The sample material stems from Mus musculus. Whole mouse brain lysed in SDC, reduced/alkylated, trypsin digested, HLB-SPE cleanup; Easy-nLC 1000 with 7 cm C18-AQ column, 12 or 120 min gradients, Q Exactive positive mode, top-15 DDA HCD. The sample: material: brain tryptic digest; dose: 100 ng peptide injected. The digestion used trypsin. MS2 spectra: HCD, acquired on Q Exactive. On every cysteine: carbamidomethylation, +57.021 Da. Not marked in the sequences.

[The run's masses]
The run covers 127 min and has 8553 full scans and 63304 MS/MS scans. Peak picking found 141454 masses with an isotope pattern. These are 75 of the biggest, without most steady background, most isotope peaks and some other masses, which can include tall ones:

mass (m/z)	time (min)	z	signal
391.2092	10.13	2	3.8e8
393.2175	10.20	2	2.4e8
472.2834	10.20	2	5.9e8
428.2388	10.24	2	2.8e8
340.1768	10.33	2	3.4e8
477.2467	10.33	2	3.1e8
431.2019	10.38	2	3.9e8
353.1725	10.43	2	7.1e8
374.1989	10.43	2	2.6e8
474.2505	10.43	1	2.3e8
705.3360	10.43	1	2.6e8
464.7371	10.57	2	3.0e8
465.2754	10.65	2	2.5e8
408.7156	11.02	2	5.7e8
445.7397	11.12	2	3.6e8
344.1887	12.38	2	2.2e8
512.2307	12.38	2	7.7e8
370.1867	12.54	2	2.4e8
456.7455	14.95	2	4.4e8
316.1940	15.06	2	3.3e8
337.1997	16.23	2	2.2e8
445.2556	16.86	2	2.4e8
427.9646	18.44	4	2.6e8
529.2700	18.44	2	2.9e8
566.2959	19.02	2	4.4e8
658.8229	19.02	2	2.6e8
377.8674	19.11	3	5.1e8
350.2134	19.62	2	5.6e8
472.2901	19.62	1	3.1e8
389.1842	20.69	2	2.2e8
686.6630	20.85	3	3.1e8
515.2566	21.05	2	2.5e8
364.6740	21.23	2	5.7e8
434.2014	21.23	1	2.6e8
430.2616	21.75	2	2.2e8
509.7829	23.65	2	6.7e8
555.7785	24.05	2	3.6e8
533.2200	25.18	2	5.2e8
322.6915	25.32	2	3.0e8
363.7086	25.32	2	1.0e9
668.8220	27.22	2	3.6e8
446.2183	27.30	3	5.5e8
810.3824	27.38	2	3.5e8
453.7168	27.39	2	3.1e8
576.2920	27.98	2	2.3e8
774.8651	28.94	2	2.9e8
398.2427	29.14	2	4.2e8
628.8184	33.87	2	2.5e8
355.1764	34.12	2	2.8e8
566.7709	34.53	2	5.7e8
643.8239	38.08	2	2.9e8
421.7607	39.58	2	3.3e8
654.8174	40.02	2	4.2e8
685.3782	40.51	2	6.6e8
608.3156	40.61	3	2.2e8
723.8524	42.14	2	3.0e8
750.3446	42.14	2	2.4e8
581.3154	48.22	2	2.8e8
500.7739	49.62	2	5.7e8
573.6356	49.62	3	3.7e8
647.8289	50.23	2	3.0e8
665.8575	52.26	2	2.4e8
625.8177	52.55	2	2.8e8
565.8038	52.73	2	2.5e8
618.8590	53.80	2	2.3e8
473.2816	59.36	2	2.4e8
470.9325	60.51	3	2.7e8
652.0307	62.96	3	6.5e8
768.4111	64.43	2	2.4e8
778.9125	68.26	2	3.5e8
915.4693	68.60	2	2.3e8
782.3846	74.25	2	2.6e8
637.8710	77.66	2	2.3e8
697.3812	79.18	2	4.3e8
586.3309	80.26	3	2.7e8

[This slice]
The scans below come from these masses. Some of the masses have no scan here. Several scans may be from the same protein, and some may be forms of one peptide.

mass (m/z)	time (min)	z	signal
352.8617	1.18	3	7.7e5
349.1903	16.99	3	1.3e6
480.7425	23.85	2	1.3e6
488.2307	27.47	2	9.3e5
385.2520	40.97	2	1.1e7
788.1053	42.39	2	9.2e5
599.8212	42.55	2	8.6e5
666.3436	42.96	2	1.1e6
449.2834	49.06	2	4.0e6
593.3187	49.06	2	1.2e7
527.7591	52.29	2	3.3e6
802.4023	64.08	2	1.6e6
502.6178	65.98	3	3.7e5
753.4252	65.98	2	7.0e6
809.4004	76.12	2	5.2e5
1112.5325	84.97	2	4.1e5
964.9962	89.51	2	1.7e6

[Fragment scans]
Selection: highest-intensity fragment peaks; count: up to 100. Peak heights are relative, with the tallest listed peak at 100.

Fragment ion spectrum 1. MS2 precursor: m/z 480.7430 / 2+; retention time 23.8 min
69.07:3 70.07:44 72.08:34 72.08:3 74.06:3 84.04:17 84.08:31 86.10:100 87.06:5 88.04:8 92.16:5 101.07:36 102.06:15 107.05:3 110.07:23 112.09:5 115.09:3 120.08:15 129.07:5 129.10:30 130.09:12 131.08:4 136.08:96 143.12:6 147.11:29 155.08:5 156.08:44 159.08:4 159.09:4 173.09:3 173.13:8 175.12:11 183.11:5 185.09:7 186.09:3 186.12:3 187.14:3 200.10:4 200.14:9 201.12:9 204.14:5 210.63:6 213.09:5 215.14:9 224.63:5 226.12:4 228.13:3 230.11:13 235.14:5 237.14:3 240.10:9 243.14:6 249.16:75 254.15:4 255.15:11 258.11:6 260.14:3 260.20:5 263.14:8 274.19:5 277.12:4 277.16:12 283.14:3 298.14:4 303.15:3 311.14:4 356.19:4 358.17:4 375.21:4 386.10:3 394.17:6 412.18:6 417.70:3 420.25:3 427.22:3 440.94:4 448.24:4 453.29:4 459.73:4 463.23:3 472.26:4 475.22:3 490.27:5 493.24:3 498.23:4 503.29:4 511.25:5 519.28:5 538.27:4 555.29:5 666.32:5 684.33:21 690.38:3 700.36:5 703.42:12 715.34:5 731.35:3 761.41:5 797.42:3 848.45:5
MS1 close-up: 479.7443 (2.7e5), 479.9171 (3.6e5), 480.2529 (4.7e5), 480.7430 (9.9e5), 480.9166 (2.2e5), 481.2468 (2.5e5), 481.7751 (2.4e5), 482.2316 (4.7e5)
Fragment annotation: y1 = 156.08; y2 = 255.15; y3 = 356.19; y5 = 555.29; y6 = 684.33; y7 = 797.42; b2 = 277.16; y2-H2O = 237.14; y5-NH3 = 538.27; y6-H2O = 666.32; a2 = 249.16; int(AT-H2O) = 155.08; int(AT) = 173.09; int(TV-CO) = 173.13; int(TV-H2O) = 183.11; int(QA) = 200.10; int(TV) = 201.12; int(IE-CO) = 215.14; int(EQ-CO) = 230.11; int(EQ-H2O) = 240.10; int(IE) = 243.14; int(EQ) = 258.11; Imm-V = 72.08; Imm-T = 74.06; Imm-E-H2O = 84.04; Imm-L/I = 86.10; Imm-Q = 101.07; Imm-E = 102.06; Imm-H = 110.07; Imm-Y = 136.08
Top hit: YIEQATVH (prob. 0.95)

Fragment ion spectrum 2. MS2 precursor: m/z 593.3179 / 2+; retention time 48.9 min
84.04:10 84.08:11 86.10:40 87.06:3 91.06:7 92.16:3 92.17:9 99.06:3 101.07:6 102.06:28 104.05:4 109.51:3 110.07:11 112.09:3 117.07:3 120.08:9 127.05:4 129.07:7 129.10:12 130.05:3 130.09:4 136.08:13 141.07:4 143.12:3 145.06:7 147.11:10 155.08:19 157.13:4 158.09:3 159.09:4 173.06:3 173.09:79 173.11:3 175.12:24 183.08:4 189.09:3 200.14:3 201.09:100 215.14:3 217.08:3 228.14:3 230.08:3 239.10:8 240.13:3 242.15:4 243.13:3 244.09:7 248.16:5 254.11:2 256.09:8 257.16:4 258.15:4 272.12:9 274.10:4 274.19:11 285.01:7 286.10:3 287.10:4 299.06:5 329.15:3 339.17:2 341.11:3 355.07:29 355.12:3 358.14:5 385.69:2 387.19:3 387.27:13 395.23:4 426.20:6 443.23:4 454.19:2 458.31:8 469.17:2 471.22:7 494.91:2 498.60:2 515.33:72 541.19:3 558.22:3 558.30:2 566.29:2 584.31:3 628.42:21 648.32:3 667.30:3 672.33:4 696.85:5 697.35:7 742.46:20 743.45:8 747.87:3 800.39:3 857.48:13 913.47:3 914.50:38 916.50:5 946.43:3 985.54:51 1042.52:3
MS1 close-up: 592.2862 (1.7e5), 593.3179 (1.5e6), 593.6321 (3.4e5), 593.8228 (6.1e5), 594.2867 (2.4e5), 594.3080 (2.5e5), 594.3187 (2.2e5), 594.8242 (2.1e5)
Fragment annotation: y1 = 175.12; y2 = 274.19; y3 = 387.27; y4 = 458.31; y5 = 515.33; y6 = 628.42; y7 = 742.46; y8 = 857.48; y9 = 914.50; y10 = 985.54; b2 = 201.09; b3 = 272.12; b4 = 329.15; b6 = 558.22; y1-NH3 = 158.09; y2-NH3 = 257.16; b2-H2O = 183.08; b3-H2O = 254.11; b6-NH3 = 541.19; a2 = 173.09; precursor-H2O 2+ = 584.31; int(AG-CO) = 101.07; int(AG) = 129.07; int(GD-CO) = 145.06; int(GD) = 173.06; int(NL-CO) = 200.14; int(NL) = 228.14; int(DN) = 230.08; int(LGA) = 242.15; int(AGD) = 244.09; int(GDN) = 287.10; int(AGDN) = 358.14; Imm-E-H2O = 84.04; Imm-L/I = 86.10; Imm-N = 87.06; Imm-E = 102.06; Imm-R-NH3 = 112.09
Top hit: AEAGDNLGALVR (prob. 0.99)

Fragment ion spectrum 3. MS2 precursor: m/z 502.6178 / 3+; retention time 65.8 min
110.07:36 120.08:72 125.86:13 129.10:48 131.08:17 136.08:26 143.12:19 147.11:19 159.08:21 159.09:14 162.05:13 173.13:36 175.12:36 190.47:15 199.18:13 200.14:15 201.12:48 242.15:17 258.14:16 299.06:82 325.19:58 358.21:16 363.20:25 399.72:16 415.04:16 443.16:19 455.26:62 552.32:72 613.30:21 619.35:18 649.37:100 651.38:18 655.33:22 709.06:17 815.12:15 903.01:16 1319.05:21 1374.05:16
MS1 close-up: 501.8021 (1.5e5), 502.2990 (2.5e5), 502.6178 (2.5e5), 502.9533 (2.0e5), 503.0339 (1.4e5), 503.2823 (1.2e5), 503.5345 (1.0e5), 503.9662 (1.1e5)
Fragment annotation: y1 = 147.11; y3 2+ = 131.08; y4 = 358.21; y5 = 455.26; y6 = 552.32; y7 = 649.37; y7 2+ = 325.19; b2 = 159.08; y1-H2O = 129.10; b8-H2O = 613.30; int(GLS) = 258.14
Top hit: ASGTGGLSLLPPPPGGK (prob. 0.90)

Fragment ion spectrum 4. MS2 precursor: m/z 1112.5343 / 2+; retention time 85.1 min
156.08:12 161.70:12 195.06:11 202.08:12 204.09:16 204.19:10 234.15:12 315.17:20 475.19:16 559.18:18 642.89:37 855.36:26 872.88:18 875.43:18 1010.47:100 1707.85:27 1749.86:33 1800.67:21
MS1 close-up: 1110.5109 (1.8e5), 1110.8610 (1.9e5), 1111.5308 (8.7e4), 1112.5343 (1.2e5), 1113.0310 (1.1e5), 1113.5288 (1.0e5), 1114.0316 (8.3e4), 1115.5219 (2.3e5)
Fragment annotation: y1 = 156.08; y4 = 559.18; y8 = 1010.47; y16 = 1749.86; y16 2+ = 875.43; b2 = 202.08; b3 = 315.17; b4 = 475.19
Top hit: NSLCPSGGNILTPLLQQDCH (prob. 0.90)

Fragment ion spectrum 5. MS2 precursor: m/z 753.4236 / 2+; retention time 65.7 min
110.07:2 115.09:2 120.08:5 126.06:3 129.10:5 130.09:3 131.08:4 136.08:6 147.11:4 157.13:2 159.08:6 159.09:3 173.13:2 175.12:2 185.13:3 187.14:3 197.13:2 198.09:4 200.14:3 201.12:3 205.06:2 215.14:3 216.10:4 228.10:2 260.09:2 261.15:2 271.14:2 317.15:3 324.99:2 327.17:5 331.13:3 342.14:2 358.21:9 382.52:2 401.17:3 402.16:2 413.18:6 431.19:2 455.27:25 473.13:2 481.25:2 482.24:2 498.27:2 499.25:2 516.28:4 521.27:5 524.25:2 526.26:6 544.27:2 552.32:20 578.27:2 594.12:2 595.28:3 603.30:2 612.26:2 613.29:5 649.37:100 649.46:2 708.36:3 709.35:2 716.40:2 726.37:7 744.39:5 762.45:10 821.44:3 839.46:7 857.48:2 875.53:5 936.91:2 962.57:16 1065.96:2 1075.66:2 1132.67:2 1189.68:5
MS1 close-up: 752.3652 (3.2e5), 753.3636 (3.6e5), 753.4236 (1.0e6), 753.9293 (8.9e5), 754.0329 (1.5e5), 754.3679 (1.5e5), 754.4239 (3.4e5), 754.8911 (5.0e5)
The same neutral mass as scan 3, in a different charge state and at about the same time. Shared peaks include scan 3's b2, y1, y4, y5, y6 and y7.
Fragment annotation: y1 = 147.11; y3 = 261.15; y4 = 358.21; y5 = 455.27; y6 = 552.32; y7 = 649.37; y8 = 762.45; y9 = 875.53; y10 = 962.57; y11 = 1075.66; y12 = 1132.67; y13 = 1189.68; b2 = 159.08; b3 = 216.10; b4 = 317.15; b6 = 431.19; b7 = 544.27; b9 = 744.39; b10 = 857.48; y1-H2O = 129.10; y1-NH3 = 130.09; b3-H2O = 198.09; b6-H2O = 413.18; b7-H2O = 526.26; b8-H2O = 613.29; b9-H2O = 726.37; b10-H2O = 839.46; a2 = 131.08; a7 = 516.28; a9 = 716.40; int(LS-CO) = 173.13; int(LS) = 201.12
Top hit: ASGTGGLSLLPPPPGGK (prob. 0.99)

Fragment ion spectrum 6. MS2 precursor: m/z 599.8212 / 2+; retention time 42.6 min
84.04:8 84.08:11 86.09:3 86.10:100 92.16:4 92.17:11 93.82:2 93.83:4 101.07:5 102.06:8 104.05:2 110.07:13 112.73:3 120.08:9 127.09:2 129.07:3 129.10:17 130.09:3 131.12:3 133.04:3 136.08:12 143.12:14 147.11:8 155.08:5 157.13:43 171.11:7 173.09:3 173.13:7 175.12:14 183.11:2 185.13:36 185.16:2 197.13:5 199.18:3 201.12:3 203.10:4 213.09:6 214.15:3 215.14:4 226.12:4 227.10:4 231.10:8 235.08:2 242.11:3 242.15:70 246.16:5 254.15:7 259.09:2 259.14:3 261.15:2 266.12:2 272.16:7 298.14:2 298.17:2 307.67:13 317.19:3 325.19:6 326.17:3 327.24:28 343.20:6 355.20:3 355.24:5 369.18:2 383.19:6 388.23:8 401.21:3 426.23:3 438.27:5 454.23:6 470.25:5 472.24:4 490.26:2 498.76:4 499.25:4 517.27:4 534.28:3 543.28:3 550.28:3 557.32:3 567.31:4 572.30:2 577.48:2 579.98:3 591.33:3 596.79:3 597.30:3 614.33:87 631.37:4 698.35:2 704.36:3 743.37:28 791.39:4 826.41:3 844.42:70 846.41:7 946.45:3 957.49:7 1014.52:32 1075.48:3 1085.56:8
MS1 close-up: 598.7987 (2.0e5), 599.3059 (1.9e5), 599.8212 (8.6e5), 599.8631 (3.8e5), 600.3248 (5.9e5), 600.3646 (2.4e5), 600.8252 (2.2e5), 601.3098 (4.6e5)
Fragment annotation: y1 = 175.12; y2 = 246.16; y3 = 317.19; y4 = 388.23; y6 = 614.33; y6 2+ = 307.67; y7 = 743.37; y8 = 844.42; y10 = 1014.52; y11 = 1085.56; y11 2+ = 543.28; b2 = 185.13; b3 = 242.15; b4 = 355.24; y6-NH3 = 597.30; y8-H2O = 826.41; y9-H2O 2+ = 470.25; y10-H2O 2+ = 498.76; y11-H2O 2+ = 534.28; b5-H2O = 438.27; b6-H2O = 567.31; a2 = 157.13; a3 = 214.15; a4 = 327.24; int(AG-CO) = 101.07; int(AG) = 129.07; int(GL-CO) = 143.12; int(GL) = 171.11; int(LT-H2O) = 197.13; int(TE-CO) = 203.10; int(TE-H2O) = 213.09; int(LT) = 215.14; int(EP) = 227.10; int(TE) = 231.10; int(GLT-H2O) = 254.15; int(GLT) = 272.16; int(PEA) = 298.14; int(AGLT) = 343.20; int(PEAA) = 369.18; int(GLTE) = 401.21; Imm-E-H2O = 84.04; Imm-L/I = 86.10; Imm-E = 102.06
Top hit: LAGLTEPEAAAR (prob. 0.90)

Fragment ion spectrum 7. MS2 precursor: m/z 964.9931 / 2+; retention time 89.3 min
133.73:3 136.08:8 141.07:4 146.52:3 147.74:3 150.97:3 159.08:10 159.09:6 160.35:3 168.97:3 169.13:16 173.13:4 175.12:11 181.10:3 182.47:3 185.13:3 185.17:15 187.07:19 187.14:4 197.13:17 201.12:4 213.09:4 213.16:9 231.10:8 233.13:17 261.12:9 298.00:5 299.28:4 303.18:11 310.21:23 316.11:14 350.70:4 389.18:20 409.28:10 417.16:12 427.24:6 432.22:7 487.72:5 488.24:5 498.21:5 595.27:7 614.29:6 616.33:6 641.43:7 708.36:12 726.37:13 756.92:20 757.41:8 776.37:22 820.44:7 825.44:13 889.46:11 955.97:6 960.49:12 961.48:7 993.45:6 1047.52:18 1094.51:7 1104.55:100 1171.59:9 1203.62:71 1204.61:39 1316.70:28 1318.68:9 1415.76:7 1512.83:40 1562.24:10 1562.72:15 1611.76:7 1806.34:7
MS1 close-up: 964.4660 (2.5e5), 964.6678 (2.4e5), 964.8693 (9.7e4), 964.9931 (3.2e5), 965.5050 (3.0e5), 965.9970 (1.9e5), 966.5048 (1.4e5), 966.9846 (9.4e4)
Fragment annotation: y1 = 175.12; y2 = 303.18; y3 = 432.22; y5 = 616.33; y6 = 776.37; y7 = 889.46; y8 = 960.49; y9 = 1047.52; y10 = 1104.55; y11 = 1203.62; y12 = 1316.70; y13 = 1415.76; y14 = 1512.83; y14 2+ = 756.92; b2 = 187.07; b3 = 316.11; b4 = 417.16; b7 = 726.37; b8 = 825.44; b6-H2O = 595.27; b7-H2O = 708.36; a2 = 159.08; int(PV-CO) = 169.13; int(AL) = 185.13; int(VI-CO) = 185.17; int(PV) = 197.13; int(ET-H2O) = 213.09; int(VI) = 213.16; int(ET) = 231.10; int(PVI) = 310.21; int(PVIV) = 409.28
Top hit: GEETPVIVGSALCALEQR (prob. 0.99)

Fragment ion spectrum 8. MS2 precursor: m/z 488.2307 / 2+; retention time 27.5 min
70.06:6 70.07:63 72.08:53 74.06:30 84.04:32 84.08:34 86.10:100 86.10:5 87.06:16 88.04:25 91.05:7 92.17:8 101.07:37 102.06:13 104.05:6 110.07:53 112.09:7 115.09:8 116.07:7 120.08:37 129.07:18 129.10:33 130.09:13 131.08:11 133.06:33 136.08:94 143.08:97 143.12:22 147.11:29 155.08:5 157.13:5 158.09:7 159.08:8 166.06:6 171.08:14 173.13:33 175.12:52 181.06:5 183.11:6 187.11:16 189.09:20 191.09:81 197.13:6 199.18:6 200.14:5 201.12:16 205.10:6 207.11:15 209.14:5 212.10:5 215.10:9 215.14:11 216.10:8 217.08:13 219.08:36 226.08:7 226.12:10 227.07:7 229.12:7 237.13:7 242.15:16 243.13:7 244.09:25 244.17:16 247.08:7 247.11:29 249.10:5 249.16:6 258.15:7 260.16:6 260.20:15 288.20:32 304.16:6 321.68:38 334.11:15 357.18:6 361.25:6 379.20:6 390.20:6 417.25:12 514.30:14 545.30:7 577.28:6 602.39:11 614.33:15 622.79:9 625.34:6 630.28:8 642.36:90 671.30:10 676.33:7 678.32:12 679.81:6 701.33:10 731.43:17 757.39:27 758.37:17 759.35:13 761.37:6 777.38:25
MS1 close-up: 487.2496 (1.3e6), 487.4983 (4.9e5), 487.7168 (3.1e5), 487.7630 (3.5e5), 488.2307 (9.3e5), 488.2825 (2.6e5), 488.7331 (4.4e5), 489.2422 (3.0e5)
Fragment annotation: y1 = 175.12; y2 = 304.16; y3 = 417.25; y4 = 545.30; y5 = 642.36; y5 2+ = 321.68; y6 = 757.39; y6 2+ = 379.20; b2 = 219.08; b3 = 334.11; y1-NH3 = 158.09; y5-NH3 = 625.34; a2 = 191.09; Imm-P = 70.07; Imm-E-H2O = 84.04; Imm-L/I = 86.10; Imm-D = 88.04; Imm-Q = 101.07; Imm-E = 102.06; Imm-M = 104.05; Imm-R-NH3 = 112.09
Top hit: SMDPQLER (prob. 0.99)

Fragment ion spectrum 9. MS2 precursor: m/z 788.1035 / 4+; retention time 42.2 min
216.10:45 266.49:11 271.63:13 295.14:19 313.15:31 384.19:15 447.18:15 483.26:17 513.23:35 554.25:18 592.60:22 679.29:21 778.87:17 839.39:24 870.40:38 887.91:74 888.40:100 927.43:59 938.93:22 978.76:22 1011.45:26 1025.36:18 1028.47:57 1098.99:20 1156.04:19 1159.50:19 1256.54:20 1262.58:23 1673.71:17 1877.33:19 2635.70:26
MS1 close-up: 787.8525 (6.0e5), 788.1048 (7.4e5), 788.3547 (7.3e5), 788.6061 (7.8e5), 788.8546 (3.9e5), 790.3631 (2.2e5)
Fragment annotation: y4 = 483.26; y8 = 870.40; y9 = 927.43; y10 = 1028.47; y12 = 1262.58; y16 2+ = 839.39; y17 2+ = 887.91; b2 = 216.10; y10-NH3 = 1011.45; b12-NH3 = 1256.54; b13-NH3 2+ = 679.29; b23-H2O 2+ = 1159.50; int(PSQ) = 313.15; int(PSQA) = 384.19; int(PSQAE) = 513.23; y17 2+ iso1 = 888.40
Top hit: TNSDSALHQSTMTPSQAESFTGGSQDAHQK via the M+1 peak (prob. 0.50); alternatively TNSDSALHQ[Deamidated]STMTPSQAESFTGGSQDAHQK (prob. 0.15); alternatively TNSDSALHQSTMTPSQ[Deamidated]AESFTGGSQDAHQK (prob. 0.15); alternatively something unlisted (prob. 0.20)

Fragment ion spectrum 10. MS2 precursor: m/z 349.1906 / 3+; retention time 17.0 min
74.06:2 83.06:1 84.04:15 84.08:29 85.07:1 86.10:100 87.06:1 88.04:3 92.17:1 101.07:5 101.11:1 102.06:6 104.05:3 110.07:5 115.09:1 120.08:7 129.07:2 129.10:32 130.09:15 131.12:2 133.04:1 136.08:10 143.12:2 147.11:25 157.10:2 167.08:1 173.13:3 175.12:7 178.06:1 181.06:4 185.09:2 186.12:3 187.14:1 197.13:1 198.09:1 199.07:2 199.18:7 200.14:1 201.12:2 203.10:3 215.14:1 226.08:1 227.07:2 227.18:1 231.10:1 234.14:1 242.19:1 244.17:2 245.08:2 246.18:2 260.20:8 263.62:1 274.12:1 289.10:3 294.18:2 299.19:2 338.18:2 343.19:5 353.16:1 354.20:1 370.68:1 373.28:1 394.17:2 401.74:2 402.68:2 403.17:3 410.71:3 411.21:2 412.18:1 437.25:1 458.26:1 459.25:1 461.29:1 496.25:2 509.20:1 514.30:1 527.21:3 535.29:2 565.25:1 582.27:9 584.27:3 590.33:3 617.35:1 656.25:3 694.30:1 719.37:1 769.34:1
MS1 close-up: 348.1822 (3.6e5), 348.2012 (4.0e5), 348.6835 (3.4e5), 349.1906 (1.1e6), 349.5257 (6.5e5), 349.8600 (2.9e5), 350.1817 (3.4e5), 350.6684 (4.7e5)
Fragment annotation: y1 = 147.11; y1 2+ = 74.06; y2 = 260.20; y3 = 373.28; y3 2+ = 187.14; y5 = 617.35; y7 2+ = 401.74; y8 2+ = 459.25; y1-H2O = 129.10; y1-NH3 = 130.09; y2-H2O = 242.19; b2-H2O = 226.08; b2-NH3 = 227.07; b4-NH3 = 412.18; b5-NH3 = 527.21; b5-H2O 2+ = 263.62; b6-NH3 = 656.25; b7-NH3 = 769.34; a1 = 101.07; precursor-H2O 3+ = 343.19; int(GK) = 186.12; int(II-CO) = 199.18; int(II) = 227.18; int(DE) = 245.08; Imm-E-H2O = 84.04; Imm-K-NH3 = 84.08; Imm-L/I = 86.10; Imm-D = 88.04; Imm-K = 101.11; Imm-E = 102.06
Top hit: QDGKDEIIK (prob. 0.99)

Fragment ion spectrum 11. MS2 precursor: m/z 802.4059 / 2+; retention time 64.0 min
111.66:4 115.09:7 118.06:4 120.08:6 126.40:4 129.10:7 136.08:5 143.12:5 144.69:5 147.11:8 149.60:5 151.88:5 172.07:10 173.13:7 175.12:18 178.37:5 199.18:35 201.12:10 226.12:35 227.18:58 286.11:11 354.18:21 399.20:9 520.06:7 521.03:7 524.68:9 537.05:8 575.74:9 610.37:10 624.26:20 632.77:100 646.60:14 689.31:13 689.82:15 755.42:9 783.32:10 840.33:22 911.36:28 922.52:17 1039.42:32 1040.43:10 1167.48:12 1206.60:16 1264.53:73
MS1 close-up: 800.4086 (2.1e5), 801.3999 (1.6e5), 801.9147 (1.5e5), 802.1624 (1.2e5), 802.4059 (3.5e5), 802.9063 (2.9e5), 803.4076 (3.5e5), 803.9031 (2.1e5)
Fragment annotation: y1 = 175.12; y6 = 783.32; y7 = 840.33; y8 = 911.36; y9 = 1039.42; y10 = 1167.48; y11 = 1264.53; y11 2+ = 632.77; y12 2+ = 689.31; b2 = 227.18; y10-NH3 2+ = 575.74; y11-NH3 2+ = 624.26; a2 = 199.18; int(PQ) = 226.12; int(PQQ) = 354.18; Imm-F = 120.08
Top hit: LLLPQQAGFGECDR (prob. 0.99)

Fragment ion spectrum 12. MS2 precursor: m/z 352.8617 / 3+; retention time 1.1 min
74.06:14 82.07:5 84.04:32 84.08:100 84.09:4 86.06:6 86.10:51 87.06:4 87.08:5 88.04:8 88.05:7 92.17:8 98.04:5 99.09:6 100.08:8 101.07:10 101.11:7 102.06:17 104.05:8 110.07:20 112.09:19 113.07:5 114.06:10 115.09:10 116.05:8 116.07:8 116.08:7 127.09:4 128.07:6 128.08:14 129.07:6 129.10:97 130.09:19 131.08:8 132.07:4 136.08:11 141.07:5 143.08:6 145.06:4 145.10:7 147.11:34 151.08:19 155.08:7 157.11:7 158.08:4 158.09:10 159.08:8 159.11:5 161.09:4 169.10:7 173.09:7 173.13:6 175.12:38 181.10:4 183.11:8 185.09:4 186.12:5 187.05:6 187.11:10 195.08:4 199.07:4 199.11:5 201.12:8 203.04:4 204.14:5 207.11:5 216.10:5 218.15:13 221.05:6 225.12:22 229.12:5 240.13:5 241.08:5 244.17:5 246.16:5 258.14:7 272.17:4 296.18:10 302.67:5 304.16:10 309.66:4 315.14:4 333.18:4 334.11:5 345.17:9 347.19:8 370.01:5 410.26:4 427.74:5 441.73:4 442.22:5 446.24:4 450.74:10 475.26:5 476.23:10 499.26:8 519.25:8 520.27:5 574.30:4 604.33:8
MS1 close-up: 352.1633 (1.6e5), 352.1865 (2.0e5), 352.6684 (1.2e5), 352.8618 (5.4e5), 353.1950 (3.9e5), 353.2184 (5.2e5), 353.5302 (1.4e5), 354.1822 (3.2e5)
Fragment annotation: y1 = 175.12; y2 = 304.16; y4 = 519.25; y7 2+ = 450.74; b2 2+ = 157.11; b3 = 410.26; b7 2+ = 441.73; y1-NH3 = 158.09; y7-NH3 2+ = 442.22; b2-NH3 = 296.18; precursor-NH3 3+ = 347.19; Imm-E-H2O = 84.04; Imm-Q = 101.07; Imm-E = 102.06; Imm-R-NH3 = 112.09
Top hit: RRPQSQER (prob. 0.90)

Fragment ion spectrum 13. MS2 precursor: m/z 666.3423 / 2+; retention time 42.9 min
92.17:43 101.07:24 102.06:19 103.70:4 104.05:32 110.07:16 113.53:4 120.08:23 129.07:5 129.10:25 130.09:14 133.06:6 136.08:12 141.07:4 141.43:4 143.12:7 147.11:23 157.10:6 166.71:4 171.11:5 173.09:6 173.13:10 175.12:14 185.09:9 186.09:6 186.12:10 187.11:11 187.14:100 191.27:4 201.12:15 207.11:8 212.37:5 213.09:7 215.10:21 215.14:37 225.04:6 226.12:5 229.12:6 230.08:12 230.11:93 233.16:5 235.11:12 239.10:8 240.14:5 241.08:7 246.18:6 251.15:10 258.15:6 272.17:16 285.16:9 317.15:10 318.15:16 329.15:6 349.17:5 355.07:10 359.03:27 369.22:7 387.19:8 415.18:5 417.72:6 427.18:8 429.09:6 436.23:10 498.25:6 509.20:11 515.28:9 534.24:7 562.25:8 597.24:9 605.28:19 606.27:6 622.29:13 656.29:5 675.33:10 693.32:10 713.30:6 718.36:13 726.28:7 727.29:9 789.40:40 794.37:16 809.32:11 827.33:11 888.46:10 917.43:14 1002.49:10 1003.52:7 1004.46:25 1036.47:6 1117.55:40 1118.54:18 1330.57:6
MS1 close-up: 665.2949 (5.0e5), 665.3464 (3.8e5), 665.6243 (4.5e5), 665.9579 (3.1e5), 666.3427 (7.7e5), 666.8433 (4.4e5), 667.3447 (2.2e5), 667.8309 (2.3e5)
Fragment annotation: y1 = 147.11; y4 = 534.24; y5 = 605.28; y6 = 718.36; y7 = 789.40; y8 = 888.46; y9 = 1002.49; y10 = 1117.55; b2 = 215.14; y1-H2O = 129.10; y1-NH3 = 130.09; y2-H2O = 258.15; y3-H2O = 387.19; y8-NH3 2+ = 436.23; b4-NH3 = 427.18; a2 = 187.14; int(NVA) = 285.16; int(DNV) = 329.15; Imm-E = 102.06
Top hit: TLDNVAIAEEEK (prob. 0.99)

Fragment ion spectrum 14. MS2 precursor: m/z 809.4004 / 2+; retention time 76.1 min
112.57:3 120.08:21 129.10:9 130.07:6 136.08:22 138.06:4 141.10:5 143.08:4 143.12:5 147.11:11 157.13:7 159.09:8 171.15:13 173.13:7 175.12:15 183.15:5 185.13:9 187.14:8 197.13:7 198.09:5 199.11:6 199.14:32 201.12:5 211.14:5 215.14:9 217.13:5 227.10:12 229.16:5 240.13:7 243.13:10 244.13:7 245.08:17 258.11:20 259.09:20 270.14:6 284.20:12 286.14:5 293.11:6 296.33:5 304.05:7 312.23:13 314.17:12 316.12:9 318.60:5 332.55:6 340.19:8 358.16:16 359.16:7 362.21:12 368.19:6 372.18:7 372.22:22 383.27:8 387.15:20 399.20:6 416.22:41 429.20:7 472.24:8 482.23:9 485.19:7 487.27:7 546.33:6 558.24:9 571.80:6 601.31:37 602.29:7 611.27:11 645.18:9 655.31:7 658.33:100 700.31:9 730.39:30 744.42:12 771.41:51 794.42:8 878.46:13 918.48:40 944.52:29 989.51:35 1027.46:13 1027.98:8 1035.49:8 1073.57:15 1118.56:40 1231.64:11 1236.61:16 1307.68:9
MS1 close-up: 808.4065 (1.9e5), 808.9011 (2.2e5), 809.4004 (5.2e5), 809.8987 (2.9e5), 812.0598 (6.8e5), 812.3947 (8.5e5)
Fragment annotation: y1 = 175.12; y4 = 416.22; y5 = 487.27; y7 = 601.31; y8 = 658.33; y9 = 771.41; y10 = 918.48; y11 = 989.51; y12 = 1118.56; y13 = 1231.64; b2 = 143.08; b3 = 258.11; b4 = 387.15; b7 = 700.31; y4-NH3 = 399.20; b5-H2O = 482.23; b6-H2O = 611.27; a4 = 359.16; int(EL-CO) = 215.14; int(EL) = 243.13; int(DE) = 245.08; int(LEA) = 314.17; int(ADE) = 316.12; int(DEL) = 358.16; int(ELE) = 372.18; int(ADEL) = 429.20; Imm-F = 120.08
Top hit: AADELEAFLGGGAPGSR (prob. 0.99)

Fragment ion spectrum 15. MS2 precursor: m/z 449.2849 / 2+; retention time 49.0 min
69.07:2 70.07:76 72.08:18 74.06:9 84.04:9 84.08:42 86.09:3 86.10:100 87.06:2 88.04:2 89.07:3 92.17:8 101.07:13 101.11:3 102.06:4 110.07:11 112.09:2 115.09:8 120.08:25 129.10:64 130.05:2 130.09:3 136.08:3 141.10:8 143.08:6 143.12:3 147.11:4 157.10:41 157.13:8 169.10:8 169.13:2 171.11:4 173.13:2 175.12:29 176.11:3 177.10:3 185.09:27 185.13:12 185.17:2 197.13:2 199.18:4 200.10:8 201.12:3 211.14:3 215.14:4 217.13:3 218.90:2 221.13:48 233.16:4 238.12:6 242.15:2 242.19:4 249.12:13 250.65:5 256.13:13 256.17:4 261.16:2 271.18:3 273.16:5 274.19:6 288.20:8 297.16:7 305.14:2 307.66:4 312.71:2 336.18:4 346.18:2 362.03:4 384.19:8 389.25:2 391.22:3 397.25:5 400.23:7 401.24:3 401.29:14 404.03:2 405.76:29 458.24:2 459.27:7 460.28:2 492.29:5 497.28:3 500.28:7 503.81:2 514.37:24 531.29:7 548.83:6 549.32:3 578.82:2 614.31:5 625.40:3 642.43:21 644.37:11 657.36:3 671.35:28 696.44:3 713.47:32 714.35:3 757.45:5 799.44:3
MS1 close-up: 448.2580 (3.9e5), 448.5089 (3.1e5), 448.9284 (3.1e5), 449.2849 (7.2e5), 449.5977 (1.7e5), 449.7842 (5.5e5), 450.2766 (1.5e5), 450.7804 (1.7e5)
Fragment annotation: y1 = 175.12; y2 = 288.20; y3 = 401.29; y4 = 514.37; y5 = 642.43; y6 = 713.47; y7 2+ = 405.76; b2 = 185.09; b3 = 256.13; b4 = 384.19; b5 = 497.28; y2-NH3 = 271.18; y5-NH3 = 625.40; y6-NH3 = 696.44; y7-NH3 2+ = 397.25; b3-H2O = 238.12; a2 = 157.10; int(PA-CO) = 141.10; int(PA) = 169.10; int(AQ) = 200.10; int(QI) = 242.15; int(PAQ) = 297.16; Imm-P = 70.07; Imm-Q-NH3 = 84.04; Imm-L/I = 86.10; Imm-Q = 101.07; Imm-R-NH3 = 112.09
Top hit: SPAQILLR (prob. 0.80); alternatively SPAQILIR (prob. 0.20)
I/L variants: identical fragment masses.

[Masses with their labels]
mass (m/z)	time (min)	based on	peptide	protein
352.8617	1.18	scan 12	RRPQSQER	Map6
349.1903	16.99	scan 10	QDGKDEIIK	Cyfip2
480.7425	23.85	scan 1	YIEQATVH	Cyfip2 (or a close relative)
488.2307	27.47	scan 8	SMDPQLER	Dnm1 (or a close relative)
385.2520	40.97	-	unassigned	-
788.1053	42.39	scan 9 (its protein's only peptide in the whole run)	TNSDSALHQSTMTPSQAESFTGGSQDAHQK via the M+1 peak (uncertain)	Crtc1, if the peptide is right (rests on one peptide)
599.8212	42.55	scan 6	LAGLTEPEAAAR	Kcnc3
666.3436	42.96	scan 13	TLDNVAIAEEEK	Ube2o
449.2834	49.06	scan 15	SPAQILLR (I or L uncertain)	Akr1a1 (or a close relative)
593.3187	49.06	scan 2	AEAGDNLGALVR	Tufm
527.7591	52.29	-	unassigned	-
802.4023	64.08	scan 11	LLLPQQAGFGECDR	Endod1
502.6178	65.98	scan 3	ASGTGGLSLLPPPPGGK	Necap1
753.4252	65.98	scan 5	ASGTGGLSLLPPPPGGK	Necap1
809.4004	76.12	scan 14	AADELEAFLGGGAPGSR	Rabl6
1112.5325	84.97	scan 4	NSLCPSGGNILTPLLQQDCH	Cd81
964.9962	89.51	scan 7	GEETPVIVGSALCALEQR	Tufm

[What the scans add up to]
- Scans 1 and 10: 2 peptides of Cytoplasmic FMR1-interacting protein 2 (Cyfip2, Q5SQX6). These scans cover residues 59-66 and 1188-1196 of its 1253 residues. 1 of the peptides could also come from a close relative.
- Scans 2 and 7: 2 peptides of Elongation factor Tu, mitochondrial (Tufm, Q8BFR5). These scans cover residues 210-227 and 316-327 of its 452 residues.